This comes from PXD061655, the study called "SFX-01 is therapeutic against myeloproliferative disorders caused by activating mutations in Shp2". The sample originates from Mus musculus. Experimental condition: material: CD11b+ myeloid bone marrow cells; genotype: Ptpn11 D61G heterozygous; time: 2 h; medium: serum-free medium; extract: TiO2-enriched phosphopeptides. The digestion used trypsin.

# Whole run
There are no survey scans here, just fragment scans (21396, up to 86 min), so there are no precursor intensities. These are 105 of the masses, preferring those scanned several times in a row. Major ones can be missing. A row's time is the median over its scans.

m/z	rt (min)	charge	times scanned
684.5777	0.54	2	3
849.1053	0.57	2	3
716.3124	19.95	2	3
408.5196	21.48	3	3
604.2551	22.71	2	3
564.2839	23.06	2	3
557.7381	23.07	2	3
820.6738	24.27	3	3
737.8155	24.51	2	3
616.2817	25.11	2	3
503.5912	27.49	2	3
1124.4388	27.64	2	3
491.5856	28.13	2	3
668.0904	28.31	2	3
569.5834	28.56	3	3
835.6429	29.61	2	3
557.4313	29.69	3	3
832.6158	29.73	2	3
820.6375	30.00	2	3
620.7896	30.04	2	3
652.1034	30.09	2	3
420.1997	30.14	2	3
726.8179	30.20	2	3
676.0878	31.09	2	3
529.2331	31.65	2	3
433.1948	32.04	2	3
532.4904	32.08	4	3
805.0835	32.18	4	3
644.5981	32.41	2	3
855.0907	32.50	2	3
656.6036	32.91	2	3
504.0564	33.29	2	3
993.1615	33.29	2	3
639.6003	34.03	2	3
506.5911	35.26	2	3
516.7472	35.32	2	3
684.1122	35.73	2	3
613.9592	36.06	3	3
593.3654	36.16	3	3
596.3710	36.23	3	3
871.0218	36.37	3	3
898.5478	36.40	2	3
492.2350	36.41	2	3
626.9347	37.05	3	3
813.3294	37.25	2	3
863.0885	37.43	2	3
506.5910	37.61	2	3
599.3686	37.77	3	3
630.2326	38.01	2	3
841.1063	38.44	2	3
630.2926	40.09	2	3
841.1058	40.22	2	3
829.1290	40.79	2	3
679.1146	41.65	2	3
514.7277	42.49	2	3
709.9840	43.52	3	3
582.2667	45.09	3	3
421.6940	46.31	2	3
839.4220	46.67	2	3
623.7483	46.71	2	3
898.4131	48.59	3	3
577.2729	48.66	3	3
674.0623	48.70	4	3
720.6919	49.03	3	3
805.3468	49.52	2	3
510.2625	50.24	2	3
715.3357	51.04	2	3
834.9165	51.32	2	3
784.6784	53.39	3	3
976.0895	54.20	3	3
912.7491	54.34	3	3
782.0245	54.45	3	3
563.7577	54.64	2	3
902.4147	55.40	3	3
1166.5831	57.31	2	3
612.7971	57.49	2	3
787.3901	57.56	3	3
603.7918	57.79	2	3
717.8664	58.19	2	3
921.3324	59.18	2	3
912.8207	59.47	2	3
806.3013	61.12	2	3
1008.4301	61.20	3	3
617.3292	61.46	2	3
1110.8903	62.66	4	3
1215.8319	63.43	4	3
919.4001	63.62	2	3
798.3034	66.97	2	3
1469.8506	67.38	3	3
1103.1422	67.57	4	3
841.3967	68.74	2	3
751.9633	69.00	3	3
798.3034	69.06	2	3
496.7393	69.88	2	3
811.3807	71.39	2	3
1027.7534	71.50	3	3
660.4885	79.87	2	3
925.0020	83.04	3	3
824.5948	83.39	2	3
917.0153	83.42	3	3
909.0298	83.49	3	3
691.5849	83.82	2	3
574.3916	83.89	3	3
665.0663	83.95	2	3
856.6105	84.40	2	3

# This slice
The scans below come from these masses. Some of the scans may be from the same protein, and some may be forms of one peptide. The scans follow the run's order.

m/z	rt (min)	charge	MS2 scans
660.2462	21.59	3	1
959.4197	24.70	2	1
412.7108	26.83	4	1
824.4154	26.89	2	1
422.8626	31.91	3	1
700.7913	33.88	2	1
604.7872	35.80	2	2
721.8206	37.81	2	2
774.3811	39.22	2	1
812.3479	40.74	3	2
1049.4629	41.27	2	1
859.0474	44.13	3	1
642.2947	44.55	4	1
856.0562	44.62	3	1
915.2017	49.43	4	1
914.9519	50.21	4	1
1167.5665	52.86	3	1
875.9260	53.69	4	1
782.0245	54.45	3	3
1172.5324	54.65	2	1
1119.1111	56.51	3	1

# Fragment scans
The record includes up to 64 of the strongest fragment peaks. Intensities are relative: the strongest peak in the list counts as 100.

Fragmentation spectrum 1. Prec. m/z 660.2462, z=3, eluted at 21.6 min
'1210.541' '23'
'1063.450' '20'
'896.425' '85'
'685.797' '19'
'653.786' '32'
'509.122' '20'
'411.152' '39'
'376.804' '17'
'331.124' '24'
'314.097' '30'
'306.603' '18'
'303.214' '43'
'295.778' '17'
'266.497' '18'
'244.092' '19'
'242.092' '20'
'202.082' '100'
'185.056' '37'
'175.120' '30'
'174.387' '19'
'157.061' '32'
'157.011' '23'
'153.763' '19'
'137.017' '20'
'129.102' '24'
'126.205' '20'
Annotation: 175.120 = y1, 303.214 = y2, 896.425 = y7, 202.082 = b2, 331.124 = b3, 653.786 = y11-H3PO4(2+), 185.056 = b2-NH3, 314.097 = b3-NH3, 244.092 = internal NE
Hits:
#1 SNEEDPES[Phospho]DPDDHEKR (strong, 90%)

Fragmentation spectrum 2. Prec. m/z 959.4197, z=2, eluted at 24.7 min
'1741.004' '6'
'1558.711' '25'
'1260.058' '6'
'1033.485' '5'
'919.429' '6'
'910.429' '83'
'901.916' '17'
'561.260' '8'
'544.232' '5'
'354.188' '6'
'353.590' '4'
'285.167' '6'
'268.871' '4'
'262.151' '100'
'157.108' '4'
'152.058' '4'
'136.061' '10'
Annotation: 262.151 = y2, 561.260 = y5, 1033.485 = y10, 285.167 = b2, 157.108 = y1-H2O, 544.232 = y5-NH3, 354.188 = b3-H3PO4, 1558.711 = b16-H3PO4, 910.429 = prec-H3PO4(2+)
Hits:
#1 RQS[Phospho]SGSTTNVASTPSDSR (weak, 45%)
#2 RQSS[Phospho]GSTTNVASTPSDSR (very weak, 10%)
#3 RQSSGS[Phospho]TTNVASTPSDSR (very weak, 10%)
#4 RQSSGSTTNVAST[Phospho]PSDSR (very weak, 10%)

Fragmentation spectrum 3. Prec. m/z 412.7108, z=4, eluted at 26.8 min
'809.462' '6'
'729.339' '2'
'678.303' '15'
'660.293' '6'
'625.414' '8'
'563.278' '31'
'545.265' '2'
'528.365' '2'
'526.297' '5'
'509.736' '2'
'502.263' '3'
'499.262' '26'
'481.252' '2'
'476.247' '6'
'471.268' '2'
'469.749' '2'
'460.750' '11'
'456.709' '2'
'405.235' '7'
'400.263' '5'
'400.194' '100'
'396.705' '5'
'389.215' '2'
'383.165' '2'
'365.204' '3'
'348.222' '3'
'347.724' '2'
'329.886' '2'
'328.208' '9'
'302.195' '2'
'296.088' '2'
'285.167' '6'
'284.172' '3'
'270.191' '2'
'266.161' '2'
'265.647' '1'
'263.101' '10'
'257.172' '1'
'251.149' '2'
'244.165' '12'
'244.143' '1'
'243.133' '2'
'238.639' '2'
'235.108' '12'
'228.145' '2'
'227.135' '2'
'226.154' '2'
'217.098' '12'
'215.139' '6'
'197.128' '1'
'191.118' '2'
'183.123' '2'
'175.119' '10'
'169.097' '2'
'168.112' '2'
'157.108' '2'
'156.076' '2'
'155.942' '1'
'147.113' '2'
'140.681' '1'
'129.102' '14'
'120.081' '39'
Annotation: 147.113 = y1, 244.165 = y2, 400.263 = y3, 528.365 = y4, 625.414 = y5, 396.705 = y6(2+), 228.145 = b2, 285.167 = b3, 400.194 = b4, 499.262 = b5, 129.102 = y1-H2O, 226.154 = y2-H2O, 347.724 = y6-H3PO4(2+), 809.462 = y7-H3PO4, 405.235 = y7-H3PO4(2+), 509.736 = y8-H2O(2+), 526.297 = y9-H3PO4(2+), 383.165 = b4-NH3, 481.252 = b5-H2O, 257.172 = a3, 471.268 = a5, 215.139 = internal LE-CO, 243.133 = internal LE
Hits:
#1 RAGDVLEDS[Phospho]PKRPK (very strong, 99%)

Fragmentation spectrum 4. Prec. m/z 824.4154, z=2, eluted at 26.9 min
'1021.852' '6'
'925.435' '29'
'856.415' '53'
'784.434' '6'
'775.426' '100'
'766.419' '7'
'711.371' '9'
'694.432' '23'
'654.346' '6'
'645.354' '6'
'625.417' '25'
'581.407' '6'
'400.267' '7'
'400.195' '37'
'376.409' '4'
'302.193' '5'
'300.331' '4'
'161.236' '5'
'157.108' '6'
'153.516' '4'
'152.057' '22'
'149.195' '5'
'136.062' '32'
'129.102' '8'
Same neutral mass as scan 3, at another charge and at about the same time. The peaks in common include scan 3's b4, y3 and y5.
Annotation: 400.267 = y3, 625.417 = y5, 400.195 = b4, 856.415 = b8, 129.102 = y1-H2O, 694.432 = y6-H3PO4, 925.435 = b9-H3PO4, 775.426 = prec-H3PO4(2+)
Hits:
#1 RAGDVLEDS[Phospho]PKRPK (strong, 90%)

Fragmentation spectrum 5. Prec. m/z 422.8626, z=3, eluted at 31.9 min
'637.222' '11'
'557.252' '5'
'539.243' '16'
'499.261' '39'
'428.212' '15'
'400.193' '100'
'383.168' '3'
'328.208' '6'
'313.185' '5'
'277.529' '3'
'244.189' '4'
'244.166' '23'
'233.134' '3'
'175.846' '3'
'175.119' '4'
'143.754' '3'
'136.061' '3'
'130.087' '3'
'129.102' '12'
Relative to scan 3, the neutral mass is about 381.25 Da lighter. Recurring here: that scan's b4, b5 and y2.
Annotation: 244.166 = y2, 400.193 = b4, 499.261 = b5, 129.102 = y1-H2O, 130.087 = y1-NH3, 313.185 = y3-H3PO4, 428.212 = y4-H3PO4, 557.252 = y5-H3PO4, 637.222 = y5-H2O, 383.168 = b4-NH3
Hits:
#1 RAGDVLEDS[Phospho]PK (very strong, 99%)

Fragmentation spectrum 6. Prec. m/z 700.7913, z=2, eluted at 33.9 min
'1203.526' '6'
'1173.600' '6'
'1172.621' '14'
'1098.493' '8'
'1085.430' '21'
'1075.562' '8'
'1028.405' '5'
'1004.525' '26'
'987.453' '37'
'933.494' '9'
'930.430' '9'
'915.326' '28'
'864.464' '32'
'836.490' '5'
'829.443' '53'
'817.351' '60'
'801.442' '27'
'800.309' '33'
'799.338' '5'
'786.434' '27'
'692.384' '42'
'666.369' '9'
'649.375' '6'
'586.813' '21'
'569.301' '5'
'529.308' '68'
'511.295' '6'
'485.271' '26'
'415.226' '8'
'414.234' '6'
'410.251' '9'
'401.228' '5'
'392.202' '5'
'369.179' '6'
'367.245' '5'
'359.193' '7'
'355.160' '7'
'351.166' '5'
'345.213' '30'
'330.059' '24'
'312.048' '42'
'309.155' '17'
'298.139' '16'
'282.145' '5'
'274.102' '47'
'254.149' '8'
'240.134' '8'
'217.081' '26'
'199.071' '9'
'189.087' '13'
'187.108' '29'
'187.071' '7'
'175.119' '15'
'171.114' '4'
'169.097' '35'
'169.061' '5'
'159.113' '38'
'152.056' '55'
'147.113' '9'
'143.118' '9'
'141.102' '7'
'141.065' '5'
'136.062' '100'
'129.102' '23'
Annotation: 147.113 = y1, 345.213 = y3, 915.326 = y8, 1028.405 = y9, 1085.430 = y10, 187.108 = b2, 129.102 = y1-H2O, 414.234 = y4-H3PO4, 485.271 = y5-H3PO4, 817.351 = y8-H3PO4, 930.430 = y9-H3PO4, 987.453 = y10-H3PO4, 1203.526 = y12-H3PO4, 169.097 = b2-H2O, 298.139 = b3-H2O, 355.160 = b4-H2O, 159.113 = a2, 274.102 = internal SEG
Hits:
#1 VSEGLDGC[Carbamidomethyl]AS[Phospho]PTK (very strong, 98%)

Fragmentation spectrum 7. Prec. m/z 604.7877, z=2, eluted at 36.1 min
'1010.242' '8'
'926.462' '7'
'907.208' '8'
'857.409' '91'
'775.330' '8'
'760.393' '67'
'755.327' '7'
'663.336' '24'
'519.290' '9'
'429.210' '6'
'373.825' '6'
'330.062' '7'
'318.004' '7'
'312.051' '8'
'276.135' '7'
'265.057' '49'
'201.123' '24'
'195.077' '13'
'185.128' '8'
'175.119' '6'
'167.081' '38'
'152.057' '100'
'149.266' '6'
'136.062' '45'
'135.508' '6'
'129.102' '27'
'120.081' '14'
Annotation: 175.119 = y1, 519.290 = y5, 663.336 = y7, 760.393 = y8, 185.128 = b2, 926.462 = y10-H3PO4
Hits:
#1 LAPS[Phospho]PGSGSLSR (strong, 90%)

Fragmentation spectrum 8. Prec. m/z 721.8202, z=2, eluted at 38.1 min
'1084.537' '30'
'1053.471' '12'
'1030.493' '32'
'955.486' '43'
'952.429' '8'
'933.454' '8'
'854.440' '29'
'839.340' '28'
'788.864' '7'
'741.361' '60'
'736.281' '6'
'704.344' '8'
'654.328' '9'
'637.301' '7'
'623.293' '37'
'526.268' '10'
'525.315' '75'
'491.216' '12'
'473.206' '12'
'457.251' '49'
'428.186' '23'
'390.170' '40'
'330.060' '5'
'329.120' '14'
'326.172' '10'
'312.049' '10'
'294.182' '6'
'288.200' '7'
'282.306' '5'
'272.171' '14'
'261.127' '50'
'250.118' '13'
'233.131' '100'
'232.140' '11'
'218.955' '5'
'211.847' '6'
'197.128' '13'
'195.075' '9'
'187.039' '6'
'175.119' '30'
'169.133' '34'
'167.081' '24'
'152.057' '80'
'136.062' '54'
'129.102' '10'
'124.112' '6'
Annotation: 175.119 = y1, 232.140 = y2, 457.251 = y4, 839.340 = y7, 952.429 = y8, 1053.471 = y9, 261.127 = b2, 390.170 = b3, 491.216 = b4, 526.268 = y5-H3PO4, 654.328 = y6-H3PO4, 741.361 = y7-H3PO4, 854.440 = y8-H3PO4, 955.486 = y9-H3PO4, 1084.537 = y10-H3PO4, 197.128 = b2-CH4SO, 326.172 = b3-CH4SO, 473.206 = b4-H2O, 233.131 = a2
Hits:
#1 M[Oxidation]LETLSQS[Phospho]PQGR (very strong, 99%)

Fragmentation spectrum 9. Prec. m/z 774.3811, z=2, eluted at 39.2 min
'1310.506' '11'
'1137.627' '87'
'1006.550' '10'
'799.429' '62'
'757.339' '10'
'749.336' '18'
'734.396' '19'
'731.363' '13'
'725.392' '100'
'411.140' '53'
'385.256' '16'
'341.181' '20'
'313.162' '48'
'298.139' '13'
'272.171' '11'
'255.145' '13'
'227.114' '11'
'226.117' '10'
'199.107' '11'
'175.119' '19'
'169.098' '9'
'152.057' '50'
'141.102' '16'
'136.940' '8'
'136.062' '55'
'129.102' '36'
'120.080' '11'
Annotation: 175.119 = y1, 272.171 = y2, 385.256 = y3, 799.429 = y7, 1137.627 = y10, 411.140 = b3, 749.336 = b6, 255.145 = y2-NH3, 227.114 = b2-NH3, 313.162 = b3-H3PO4, 725.392 = prec-H3PO4(2+), 199.107 = internal PT, 226.117 = internal QP
Hits:
#1 SRS[Phospho]PLQPTSEIPR (strong, 90%)

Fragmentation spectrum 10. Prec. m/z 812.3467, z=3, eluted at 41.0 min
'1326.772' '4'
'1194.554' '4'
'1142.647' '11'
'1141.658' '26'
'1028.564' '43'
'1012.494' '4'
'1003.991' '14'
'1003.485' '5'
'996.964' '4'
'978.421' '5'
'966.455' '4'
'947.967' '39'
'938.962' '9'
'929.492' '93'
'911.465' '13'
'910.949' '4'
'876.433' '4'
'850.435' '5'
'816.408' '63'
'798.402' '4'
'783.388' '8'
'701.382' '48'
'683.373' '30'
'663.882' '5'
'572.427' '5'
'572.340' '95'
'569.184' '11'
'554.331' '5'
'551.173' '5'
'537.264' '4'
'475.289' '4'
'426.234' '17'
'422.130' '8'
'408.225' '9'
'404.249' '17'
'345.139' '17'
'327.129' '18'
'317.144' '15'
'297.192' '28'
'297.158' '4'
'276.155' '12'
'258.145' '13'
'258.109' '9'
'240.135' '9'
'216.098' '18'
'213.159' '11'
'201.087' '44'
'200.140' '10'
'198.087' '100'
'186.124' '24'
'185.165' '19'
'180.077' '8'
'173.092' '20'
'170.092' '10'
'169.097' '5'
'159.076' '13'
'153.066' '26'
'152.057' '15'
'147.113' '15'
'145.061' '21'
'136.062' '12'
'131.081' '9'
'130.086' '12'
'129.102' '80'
Annotation: 147.113 = y1, 276.155 = y2, 404.249 = y3, 475.289 = y4, 572.340 = y5, 701.382 = y6, 816.408 = y7, 929.492 = y8, 1028.564 = y9, 1141.658 = y10, 1326.772 = y12, 663.882 = y12(2+), 850.435 = y15(2+), 145.061 = b2, 216.098 = b3, 345.139 = b4, 129.102 = y1-H2O, 130.086 = y1-NH3, 258.145 = y2-H2O, 554.331 = y5-H2O, 683.373 = y6-H2O, 798.402 = y7-H2O, 996.964 = y18-H3PO4(2+), 198.087 = b3-H2O, 327.129 = b4-H2O, 317.144 = a4, 131.081 = internal SA-CO, 159.076 = internal SA, 169.097 = internal PA, 173.092 = internal AE-CO, 185.165 = internal LV-CO, 186.124 = internal GK, 200.140 = internal AK, 201.087 = internal AE, 213.159 = internal LV, 258.109 = internal AEG, 297.192 = internal PAK, 426.234 = internal EPAK
Hits:
#1 GSAEGS[Phospho]S[Phospho]DEEGKLVIDEPAKEK (very strong, 99%)

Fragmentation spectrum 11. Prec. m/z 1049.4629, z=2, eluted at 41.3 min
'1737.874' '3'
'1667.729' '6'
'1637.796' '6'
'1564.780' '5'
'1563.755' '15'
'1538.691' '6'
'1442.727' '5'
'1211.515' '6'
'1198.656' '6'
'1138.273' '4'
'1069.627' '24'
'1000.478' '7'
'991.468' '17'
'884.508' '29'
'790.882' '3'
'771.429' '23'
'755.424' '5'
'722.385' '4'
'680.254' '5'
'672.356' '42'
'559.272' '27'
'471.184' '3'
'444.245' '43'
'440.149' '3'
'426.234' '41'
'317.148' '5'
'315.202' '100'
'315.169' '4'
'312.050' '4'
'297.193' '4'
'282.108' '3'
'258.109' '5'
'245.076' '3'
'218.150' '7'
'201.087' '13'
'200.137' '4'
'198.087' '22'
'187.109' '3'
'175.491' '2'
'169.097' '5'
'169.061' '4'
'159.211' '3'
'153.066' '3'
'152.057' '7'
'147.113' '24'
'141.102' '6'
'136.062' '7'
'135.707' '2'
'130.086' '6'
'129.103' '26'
Annotation: 147.113 = y1, 218.150 = y2, 315.202 = y3, 444.245 = y4, 559.272 = y5, 672.356 = y6, 771.429 = y7, 884.508 = y8, 1069.627 = y10, 1442.727 = y13, 129.103 = y1-H2O, 130.086 = y1-NH3, 200.137 = y2-H2O, 297.193 = y3-H2O, 426.234 = y4-H2O, 198.087 = b3-H2O, 471.184 = b6-H2O, 1000.478 = prec-H3PO4(2+), 141.102 = internal PA-CO, 169.097 = internal PA, 201.087 = internal AE, 245.076 = internal DE, 258.109 = internal AEG
Hits:
#1 GSAEGSS[Phospho]DEEGKLVIDEPAK (weak, 55%)
#2 GSAEGS[Phospho]SDEEGKLVIDEPAK (very weak, 30%)
#3 GS[Phospho]AEGSSDEEGKLVIDEPAK (very weak, 10%)

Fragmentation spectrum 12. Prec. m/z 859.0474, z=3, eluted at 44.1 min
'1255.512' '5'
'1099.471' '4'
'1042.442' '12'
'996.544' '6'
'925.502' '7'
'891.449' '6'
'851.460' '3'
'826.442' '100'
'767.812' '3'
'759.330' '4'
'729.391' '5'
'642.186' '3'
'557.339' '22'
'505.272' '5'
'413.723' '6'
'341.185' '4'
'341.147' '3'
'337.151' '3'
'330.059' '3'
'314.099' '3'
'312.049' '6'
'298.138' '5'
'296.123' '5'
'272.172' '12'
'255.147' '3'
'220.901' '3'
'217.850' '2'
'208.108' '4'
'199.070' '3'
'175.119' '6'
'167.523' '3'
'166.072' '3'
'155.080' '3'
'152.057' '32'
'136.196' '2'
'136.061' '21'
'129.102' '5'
Annotation: 175.119 = y1, 272.172 = y2, 557.339 = y5, 729.391 = y7, 826.442 = y8, 413.723 = y8(2+), 925.502 = y9, 996.544 = y10, 759.330 = b7, 1042.442 = b10, 1099.471 = b11, 255.147 = y2-NH3, 314.099 = b3-H2O, 1255.512 = b13-H3PO4, 155.080 = internal GP, 298.138 = internal PEA, 341.147 = internal GPEG
Hits:
#1 DSEAAERGPEGSS[Phospho]PEAVPGDATIPR (moderate, 70%)
#2 DSEAAERGPEGS[Phospho]SPEAVPGDATIPR (very weak, 15%)

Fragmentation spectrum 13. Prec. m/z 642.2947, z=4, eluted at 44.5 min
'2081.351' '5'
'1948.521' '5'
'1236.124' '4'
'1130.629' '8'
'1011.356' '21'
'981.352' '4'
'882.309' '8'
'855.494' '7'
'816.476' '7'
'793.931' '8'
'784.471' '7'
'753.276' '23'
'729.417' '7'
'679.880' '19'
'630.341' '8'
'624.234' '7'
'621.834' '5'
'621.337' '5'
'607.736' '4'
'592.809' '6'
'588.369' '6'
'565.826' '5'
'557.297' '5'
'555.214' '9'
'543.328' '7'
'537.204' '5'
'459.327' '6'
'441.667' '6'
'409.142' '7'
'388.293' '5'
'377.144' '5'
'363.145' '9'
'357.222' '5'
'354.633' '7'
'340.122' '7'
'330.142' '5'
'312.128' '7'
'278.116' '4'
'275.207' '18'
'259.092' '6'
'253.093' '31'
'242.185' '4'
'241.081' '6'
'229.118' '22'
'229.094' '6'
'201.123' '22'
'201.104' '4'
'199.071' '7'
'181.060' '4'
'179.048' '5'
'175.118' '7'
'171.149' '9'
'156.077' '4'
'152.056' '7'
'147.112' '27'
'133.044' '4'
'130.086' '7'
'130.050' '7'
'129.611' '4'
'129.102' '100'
Annotation: 147.112 = y1, 275.207 = y2, 388.293 = y3, 459.327 = y4, 588.369 = y5, 816.476 = y7, 1130.629 = y10, 565.826 = y10(2+), 630.341 = y11(2+), 679.880 = y12(2+), 729.417 = y13(2+), 793.931 = y14(2+), 253.093 = b2, 340.122 = b3, 555.214 = b5, 278.116 = b5(2+), 129.102 = y1-H2O, 130.086 = y1-NH3, 621.337 = y11-H2O(2+), 621.834 = y11-NH3(2+), 409.142 = b4-H2O, 537.204 = b5-H2O, 624.234 = b6-H3PO4, 753.276 = b7-H3PO4, 377.144 = b7-H3PO4(2+), 882.309 = b8-H3PO4, 441.667 = b8-H3PO4(2+), 1011.356 = b9-H3PO4, 312.128 = a3, 201.123 = internal EV-CO, 229.118 = internal EV, 241.081 = internal EE-H2O, 242.185 = internal LK, 259.092 = internal EE
Hits:
#1 DHSSQS[Phospho]EEEVVEGEKEVEALKK (moderate, 75%)
#2 DHSS[Phospho]QSEEEVVEGEKEVEALKK (very weak, 25%)

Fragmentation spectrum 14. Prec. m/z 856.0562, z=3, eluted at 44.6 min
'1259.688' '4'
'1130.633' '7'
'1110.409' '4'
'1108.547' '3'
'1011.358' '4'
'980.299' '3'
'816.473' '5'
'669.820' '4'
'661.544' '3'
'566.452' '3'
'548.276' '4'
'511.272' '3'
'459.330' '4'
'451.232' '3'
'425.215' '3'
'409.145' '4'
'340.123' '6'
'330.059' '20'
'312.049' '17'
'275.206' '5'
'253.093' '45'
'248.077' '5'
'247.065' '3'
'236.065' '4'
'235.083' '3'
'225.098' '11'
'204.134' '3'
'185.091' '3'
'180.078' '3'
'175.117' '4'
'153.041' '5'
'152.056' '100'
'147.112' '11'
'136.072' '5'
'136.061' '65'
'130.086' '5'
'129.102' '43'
Annotation: 147.112 = y1, 275.206 = y2, 459.330 = y4, 816.473 = y7, 1130.633 = y10, 1259.688 = y11, 253.093 = b2, 340.123 = b3, 980.299 = b8, 129.102 = y1-H2O, 130.086 = y1-NH3, 1108.547 = y20-H3PO4(2+), 235.083 = b2-H2O, 409.145 = b4-H3PO4, 1011.358 = b9-H3PO4, 225.098 = a2
Hits:
#1 DHSS[Phospho]QSEEEVVEGEKEVEALKK (weak, 55%)
#2 DHSSQS[Phospho]EEEVVEGEKEVEALKK (very weak, 35%)

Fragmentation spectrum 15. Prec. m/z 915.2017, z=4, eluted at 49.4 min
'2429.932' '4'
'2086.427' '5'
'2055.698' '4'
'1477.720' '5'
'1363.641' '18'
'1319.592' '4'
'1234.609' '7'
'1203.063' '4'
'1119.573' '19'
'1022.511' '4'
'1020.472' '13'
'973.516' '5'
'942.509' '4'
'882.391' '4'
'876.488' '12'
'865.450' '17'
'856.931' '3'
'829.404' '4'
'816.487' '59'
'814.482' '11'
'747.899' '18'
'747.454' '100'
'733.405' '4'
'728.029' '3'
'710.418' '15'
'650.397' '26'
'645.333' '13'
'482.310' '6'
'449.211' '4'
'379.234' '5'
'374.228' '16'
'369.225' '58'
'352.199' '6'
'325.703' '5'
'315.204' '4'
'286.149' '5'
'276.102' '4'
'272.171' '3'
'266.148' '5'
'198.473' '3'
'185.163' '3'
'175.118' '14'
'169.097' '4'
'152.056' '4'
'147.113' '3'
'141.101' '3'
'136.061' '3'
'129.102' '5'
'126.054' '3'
Annotation: 175.118 = y1, 272.171 = y2, 369.225 = y3, 482.310 = y4, 650.397 = y6, 325.703 = y6(2+), 747.454 = y7, 374.228 = y7(2+), 876.488 = y8, 1119.573 = y10, 1234.609 = y11, 1363.641 = y12, 286.149 = b2, 449.211 = b3, 645.333 = b5, 829.404 = b7, 942.509 = b8, 1022.511 = b17(2+), 352.199 = y3-NH3, 973.516 = b17-H3PO4(2+), 141.101 = internal PA-CO, 169.097 = internal PA, 266.148 = internal PPA, 379.234 = internal PPAL
Hits:
#1 REYPVPSLPTRQS[Phospho]PLQNHLEDNEEPPALPPR via the M+1 peak (strong, 90%)
#2 REYPVPSLPT[Phospho]RQSPLQNHLEDNEEPPALPPR via the M+1 peak (very weak, 10%)

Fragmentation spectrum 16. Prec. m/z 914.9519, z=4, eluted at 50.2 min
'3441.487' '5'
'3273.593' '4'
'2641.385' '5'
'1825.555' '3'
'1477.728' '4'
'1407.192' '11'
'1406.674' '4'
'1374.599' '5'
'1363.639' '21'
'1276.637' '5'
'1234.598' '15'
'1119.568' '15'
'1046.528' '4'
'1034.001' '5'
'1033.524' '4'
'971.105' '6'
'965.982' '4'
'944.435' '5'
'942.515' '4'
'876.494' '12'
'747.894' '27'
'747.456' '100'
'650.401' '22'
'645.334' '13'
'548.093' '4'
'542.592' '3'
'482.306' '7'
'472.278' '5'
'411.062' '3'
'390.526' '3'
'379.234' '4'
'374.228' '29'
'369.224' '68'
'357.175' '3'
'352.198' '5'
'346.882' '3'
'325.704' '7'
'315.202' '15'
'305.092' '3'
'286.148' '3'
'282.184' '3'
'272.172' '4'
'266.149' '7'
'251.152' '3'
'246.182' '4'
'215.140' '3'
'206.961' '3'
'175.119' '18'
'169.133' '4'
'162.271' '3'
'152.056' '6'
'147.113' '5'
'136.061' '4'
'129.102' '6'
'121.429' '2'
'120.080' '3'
Annotation: 175.119 = y1, 272.172 = y2, 369.224 = y3, 482.306 = y4, 650.401 = y6, 325.704 = y6(2+), 747.456 = y7, 374.228 = y7(2+), 876.494 = y8, 1119.568 = y10, 1234.598 = y11, 1363.639 = y12, 1033.524 = y18(2+), 286.148 = b2, 645.334 = b5, 942.515 = b8, 352.198 = y3-NH3, 1406.674 = b24-H3PO4(2+), 251.152 = internal HL, 266.149 = internal PPA, 379.234 = internal PPAL
Hits:
#1 REYPVPSLPTRQS[Phospho]PLQNHLEDNEEPPALPPR (moderate, 80%)
#2 REYPVPSLPT[Phospho]RQSPLQNHLEDNEEPPALPPR (very weak, 5%)

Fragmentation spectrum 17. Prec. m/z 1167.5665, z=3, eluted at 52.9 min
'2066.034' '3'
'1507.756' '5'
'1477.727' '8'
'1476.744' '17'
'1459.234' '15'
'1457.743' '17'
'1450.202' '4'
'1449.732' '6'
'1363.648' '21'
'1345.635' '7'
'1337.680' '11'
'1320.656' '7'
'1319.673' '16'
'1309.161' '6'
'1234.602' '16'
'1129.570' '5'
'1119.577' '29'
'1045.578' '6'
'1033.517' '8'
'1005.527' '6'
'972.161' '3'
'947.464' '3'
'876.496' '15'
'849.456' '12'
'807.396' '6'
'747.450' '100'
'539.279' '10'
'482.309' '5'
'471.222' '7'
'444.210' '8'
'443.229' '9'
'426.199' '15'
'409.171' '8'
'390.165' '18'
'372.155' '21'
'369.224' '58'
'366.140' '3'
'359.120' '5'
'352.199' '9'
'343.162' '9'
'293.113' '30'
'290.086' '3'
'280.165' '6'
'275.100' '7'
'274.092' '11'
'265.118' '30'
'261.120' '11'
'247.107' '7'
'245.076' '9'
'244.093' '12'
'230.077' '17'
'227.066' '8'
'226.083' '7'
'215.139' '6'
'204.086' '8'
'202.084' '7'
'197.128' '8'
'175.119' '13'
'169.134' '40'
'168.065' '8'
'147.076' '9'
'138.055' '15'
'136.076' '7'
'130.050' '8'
Annotation: 175.119 = y1, 369.224 = y3, 482.309 = y4, 747.450 = y7, 876.496 = y8, 1005.527 = y9, 1119.577 = y10, 1234.602 = y11, 1363.648 = y12, 1476.744 = y13, 807.396 = y14(2+), 2066.034 = y18, 1033.517 = y18(2+), 293.113 = b2, 390.165 = b3, 352.199 = y3-NH3, 1345.635 = y12-H2O, 1309.161 = y23-H3PO4(2+), 1457.743 = y26-H3PO4(2+), 275.100 = b2-H2O, 372.155 = b3-H2O, 471.222 = b4-H2O, 1337.680 = b12-H3PO4, 265.118 = a2, 169.134 = internal PV-CO, 197.128 = internal PV, 202.084 = internal DN-CO, 226.083 = internal NE-H2O, 227.066 = internal ED-H2O, 230.077 = internal DN, 244.093 = internal NE, 245.076 = internal ED, 359.120 = internal EDN, 136.076 = imm(Y)
Hits:
#1 EYPVPSLPTRQS[Phospho]PLQNHLEDNEEPPALPPR (strong, 85%)
#2 EYPVPSLPT[Phospho]RQSPLQNHLEDNEEPPALPPR (very weak, 10%)

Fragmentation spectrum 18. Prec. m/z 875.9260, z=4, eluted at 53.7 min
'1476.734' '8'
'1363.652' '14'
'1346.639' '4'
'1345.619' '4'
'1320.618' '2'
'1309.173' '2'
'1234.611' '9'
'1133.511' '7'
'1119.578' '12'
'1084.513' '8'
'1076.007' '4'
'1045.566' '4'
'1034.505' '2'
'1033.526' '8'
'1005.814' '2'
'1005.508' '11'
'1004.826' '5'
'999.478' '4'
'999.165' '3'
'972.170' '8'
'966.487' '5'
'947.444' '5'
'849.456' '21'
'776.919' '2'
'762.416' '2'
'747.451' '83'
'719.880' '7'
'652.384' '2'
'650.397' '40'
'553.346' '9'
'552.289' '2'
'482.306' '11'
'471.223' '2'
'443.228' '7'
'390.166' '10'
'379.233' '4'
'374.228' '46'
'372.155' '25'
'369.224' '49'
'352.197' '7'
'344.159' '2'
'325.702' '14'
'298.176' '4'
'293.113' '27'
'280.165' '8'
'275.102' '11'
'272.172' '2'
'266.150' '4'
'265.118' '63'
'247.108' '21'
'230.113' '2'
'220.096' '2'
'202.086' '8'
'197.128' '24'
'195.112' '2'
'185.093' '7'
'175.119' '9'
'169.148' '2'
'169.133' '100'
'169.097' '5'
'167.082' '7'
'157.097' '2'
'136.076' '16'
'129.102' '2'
Same neutral mass as scan 17, at another charge. Recurring here: scan 17's y3, y4, y7, y10, y11, y12, y13 and y18(2+).
Annotation: 175.119 = y1, 272.172 = y2, 369.224 = y3, 482.306 = y4, 553.346 = y5, 650.397 = y6, 325.702 = y6(2+), 747.451 = y7, 374.228 = y7(2+), 1119.578 = y10, 1234.611 = y11, 1363.652 = y12, 1476.734 = y13, 1033.526 = y18(2+), 1004.826 = y26(3+), 293.113 = b2, 390.166 = b3, 352.197 = y3-NH3, 1309.173 = y23-H3PO4(2+), 275.102 = b2-H2O, 372.155 = b3-H2O, 471.223 = b4-H2O, 966.487 = b9-H2O, 265.118 = a2, 157.097 = internal PS-CO, 167.082 = internal PS-H2O, 169.097 = internal PA, 169.133 = internal PV-CO, 185.093 = internal PS, 195.112 = internal PP, 197.128 = internal PV, 266.150 = internal PPA, 280.165 = internal PSL-H2O, 298.176 = internal PSL, 379.233 = internal PPAL, 136.076 = imm(Y)
Hits:
#1 EYPVPSLPTRQS[Phospho]PLQNHLEDNEEPPALPPR (weak, 60%)
#2 EYPVPS[Phospho]LPTRQSPLQNHLEDNEEPPALPPR (very weak, 30%)
#3 EYPVPSLPT[Phospho]RQSPLQNHLEDNEEPPALPPR (very weak, 5%)

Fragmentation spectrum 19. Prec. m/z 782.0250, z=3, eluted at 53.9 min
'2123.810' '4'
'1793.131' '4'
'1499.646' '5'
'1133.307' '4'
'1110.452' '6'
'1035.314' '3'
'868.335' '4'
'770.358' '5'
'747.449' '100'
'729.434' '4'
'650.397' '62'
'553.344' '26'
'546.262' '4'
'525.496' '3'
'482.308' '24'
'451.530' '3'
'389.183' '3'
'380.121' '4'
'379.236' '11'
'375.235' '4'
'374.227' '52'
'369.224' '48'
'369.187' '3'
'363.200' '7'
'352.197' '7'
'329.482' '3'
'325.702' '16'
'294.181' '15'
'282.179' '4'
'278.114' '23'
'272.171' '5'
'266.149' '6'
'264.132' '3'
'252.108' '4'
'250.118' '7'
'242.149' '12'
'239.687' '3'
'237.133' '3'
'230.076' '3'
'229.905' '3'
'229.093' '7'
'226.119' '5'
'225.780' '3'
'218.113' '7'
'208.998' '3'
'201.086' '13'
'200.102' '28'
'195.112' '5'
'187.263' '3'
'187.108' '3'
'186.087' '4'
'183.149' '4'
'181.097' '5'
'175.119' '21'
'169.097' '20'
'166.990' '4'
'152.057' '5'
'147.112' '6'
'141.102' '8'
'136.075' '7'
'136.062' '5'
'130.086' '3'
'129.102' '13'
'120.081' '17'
Relative to scan 17, this peptide measures about 1156.62 Da lighter. Recurring here: that scan's y1, y3, y4 and y7.
Annotation: 175.119 = y1, 272.171 = y2, 369.224 = y3, 482.308 = y4, 553.344 = y5, 650.397 = y6, 325.702 = y6(2+), 747.449 = y7, 374.227 = y7(2+), 868.335 = b7, 1110.452 = b9, 352.197 = y3-NH3, 278.114 = b3-H3PO4, 770.358 = b7-H3PO4, 1499.646 = b13-H3PO4, 141.102 = internal PA-CO, 169.097 = internal PA, 195.112 = internal PP, 230.076 = internal DN, 242.149 = internal LQ, 252.108 = internal NH, 266.149 = internal PPA, 282.179 = internal PAL, 379.236 = internal PPAL
Hits:
#1 [Gln->pyro-Glu]-QS[Phospho]PLQNHLEDNEEPPALPPR (very strong, 99%)

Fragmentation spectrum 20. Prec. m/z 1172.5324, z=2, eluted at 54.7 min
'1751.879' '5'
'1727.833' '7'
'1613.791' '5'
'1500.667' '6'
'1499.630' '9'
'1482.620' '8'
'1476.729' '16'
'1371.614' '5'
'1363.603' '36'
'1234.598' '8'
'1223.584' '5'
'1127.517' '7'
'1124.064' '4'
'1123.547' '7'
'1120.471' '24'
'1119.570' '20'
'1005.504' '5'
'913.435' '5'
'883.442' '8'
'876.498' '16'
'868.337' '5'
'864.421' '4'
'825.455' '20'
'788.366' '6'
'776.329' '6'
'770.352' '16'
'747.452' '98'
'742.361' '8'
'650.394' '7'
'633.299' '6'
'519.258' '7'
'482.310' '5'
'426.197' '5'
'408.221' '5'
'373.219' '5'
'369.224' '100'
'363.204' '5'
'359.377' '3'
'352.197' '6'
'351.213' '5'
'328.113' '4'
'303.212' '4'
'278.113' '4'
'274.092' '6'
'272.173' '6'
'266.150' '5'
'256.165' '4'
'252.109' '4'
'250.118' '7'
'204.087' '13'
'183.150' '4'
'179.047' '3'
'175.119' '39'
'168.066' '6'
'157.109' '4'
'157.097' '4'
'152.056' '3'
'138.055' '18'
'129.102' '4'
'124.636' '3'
Same neutral mass as scan 19, in a different charge state. The peaks in common include that scan's b7, y1, y2, y3, y4, y6 and y7.
Annotation: 175.119 = y1, 272.173 = y2, 369.224 = y3, 482.310 = y4, 650.394 = y6, 747.452 = y7, 876.498 = y8, 1119.570 = y10, 1234.598 = y11, 1476.729 = y13, 1613.791 = y14, 1727.833 = y15, 864.421 = y15(2+), 868.337 = b7, 157.109 = y1-H2O, 351.213 = y3-H2O, 352.197 = y3-NH3, 278.113 = b3-H3PO4, 519.258 = b5-H3PO4, 633.299 = b6-H3PO4, 770.352 = b7-H3PO4, 883.442 = b8-H3PO4, 1127.517 = b10-H3PO4, 1499.630 = b13-H3PO4, 1123.547 = prec-H3PO4(2+), 252.109 = internal NH, 266.150 = internal PPA
Hits:
#1 [Gln->pyro-Glu]-QS[Phospho]PLQNHLEDNEEPPALPPR (very strong, 99%)

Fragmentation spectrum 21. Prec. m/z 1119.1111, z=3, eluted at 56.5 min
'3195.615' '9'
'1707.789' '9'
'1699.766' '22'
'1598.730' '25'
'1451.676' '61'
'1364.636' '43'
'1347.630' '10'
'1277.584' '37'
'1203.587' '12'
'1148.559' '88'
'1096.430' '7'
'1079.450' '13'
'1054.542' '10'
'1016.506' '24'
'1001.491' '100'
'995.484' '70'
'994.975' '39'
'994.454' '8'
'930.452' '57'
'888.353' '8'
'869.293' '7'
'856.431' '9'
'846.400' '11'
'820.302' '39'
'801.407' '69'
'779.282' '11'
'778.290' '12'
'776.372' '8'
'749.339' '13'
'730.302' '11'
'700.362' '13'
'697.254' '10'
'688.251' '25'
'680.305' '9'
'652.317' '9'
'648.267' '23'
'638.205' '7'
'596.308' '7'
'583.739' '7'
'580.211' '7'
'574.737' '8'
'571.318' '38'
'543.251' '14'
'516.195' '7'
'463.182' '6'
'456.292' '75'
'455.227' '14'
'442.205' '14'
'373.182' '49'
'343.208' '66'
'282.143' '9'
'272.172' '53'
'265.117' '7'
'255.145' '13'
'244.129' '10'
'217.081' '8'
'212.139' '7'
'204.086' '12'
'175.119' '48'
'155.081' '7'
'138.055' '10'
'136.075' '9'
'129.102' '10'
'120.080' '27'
Annotation: 175.119 = y1, 272.172 = y2, 343.208 = y3, 456.292 = y4, 571.318 = y5, 700.362 = y6, 801.407 = y7, 930.452 = y8, 1001.491 = y9, 1148.559 = y10, 1277.584 = y11, 1364.636 = y12, 1451.676 = y13, 1598.730 = y14, 1699.766 = y15, 373.182 = b3, 778.290 = b6, 638.205 = b10(2+), 255.145 = y2-NH3, 442.205 = b4-H3PO4, 543.251 = b5-H3PO4, 680.305 = b6-H3PO4, 697.254 = b12-H3PO4(2+), 869.293 = b14-H2O(2+), 217.081 = internal TD, 265.117 = internal YT, 120.080 = imm(F), 136.075 = imm(Y)
Hits:
#1 RTDS[Phospho]THS[Phospho]SNESEYTFSSEFAETEDIAPR via the M+2 peak (weak, 40%)
#2 RTDS[Phospho]THSS[Phospho]NESEYTFSSEFAETEDIAPR via the M+2 peak (very weak, 35%)
#3 RTDS[Phospho]THSSNES[Phospho]EYTFSSEFAETEDIAPR via the M+2 peak (very weak, 5%)
#4 RTDST[Phospho]HS[Phospho]SNESEYTFSSEFAETEDIAPR via the M+2 peak (very weak, 5%)

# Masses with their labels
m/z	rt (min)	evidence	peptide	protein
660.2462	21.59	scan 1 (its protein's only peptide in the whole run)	SNEEDPES[Phospho]DPDDHEKR	Gcfc2 (rests on one peptide)
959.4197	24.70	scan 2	RQS[Phospho]SGSTTNVASTPSDSR (only a guess)	a variant or close relative of Clasp1, if the peptide is right
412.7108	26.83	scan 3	RAGDVLEDS[Phospho]PKRPK	Hdgf
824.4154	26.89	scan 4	RAGDVLEDS[Phospho]PKRPK	Hdgf
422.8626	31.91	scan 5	RAGDVLEDS[Phospho]PK	Hdgf
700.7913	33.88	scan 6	VSEGLDGC[Carbamidomethyl]AS[Phospho]PTK	Znf516
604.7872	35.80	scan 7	LAPS[Phospho]PGSGSLSR	Znf516
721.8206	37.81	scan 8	M[Oxidation]LETLSQS[Phospho]PQGR	Pcbp1
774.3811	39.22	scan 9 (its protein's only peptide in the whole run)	SRS[Phospho]PLQPTSEIPR	Rlim (rests on one peptide)
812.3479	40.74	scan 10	GSAEGS[Phospho]S[Phospho]DEEGKLVIDEPAKEK	Hdgf
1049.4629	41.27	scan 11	GSAEGSS[Phospho]DEEGKLVIDEPAK (site uncertain)	Hdgf
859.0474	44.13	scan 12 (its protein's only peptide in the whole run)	DSEAAERGPEGSS[Phospho]PEAVPGDATIPR (site uncertain)	Pmf1 (rests on one peptide)
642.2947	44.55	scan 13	DHSSQS[Phospho]EEEVVEGEKEVEALKK (site uncertain)	Bnip3l
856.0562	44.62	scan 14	DHSS[Phospho]QSEEEVVEGEKEVEALKK (site uncertain)	Bnip3l
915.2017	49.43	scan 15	REYPVPSLPTRQS[Phospho]PLQNHLEDNEEPPALPPR via the M+1 peak (site uncertain)	Hcls1
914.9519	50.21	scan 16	REYPVPSLPTRQS[Phospho]PLQNHLEDNEEPPALPPR (site uncertain)	Hcls1
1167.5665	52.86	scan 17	EYPVPSLPTRQS[Phospho]PLQNHLEDNEEPPALPPR (site uncertain)	Hcls1
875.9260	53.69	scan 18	EYPVPSLPTRQS[Phospho]PLQNHLEDNEEPPALPPR (site uncertain)	Hcls1
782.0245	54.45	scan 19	[Gln->pyro-Glu]-QS[Phospho]PLQNHLEDNEEPPALPPR	Hcls1
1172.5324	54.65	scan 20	[Gln->pyro-Glu]-QS[Phospho]PLQNHLEDNEEPPALPPR	Hcls1
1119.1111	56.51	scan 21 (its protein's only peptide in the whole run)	RTDS[Phospho]THS[Phospho]SNESEYTFSSEFAETEDIAPR via the M+2 peak (site uncertain)	Myo5a (rests on one peptide)

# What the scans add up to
- Scans 3, 4, 5, 10 and 11: 4 peptides of Hepatoma-derived growth factor (Hdgf, P51859). These scans cover residues 127-148 and 157-170 of its 237 residues.
- Scans 6 and 7: 2 peptides of Zinc finger protein 516 (Znf516, Q7TSH3). These scans cover residues 107-119 and 909-920 of its 1157 residues.
- Scans 15, 16, 17, 18, 19 and 20: 3 peptides of Hematopoietic lineage cell-specific protein (Hcls1, P49710). These scans cover residues 321-351 of its 486 residues.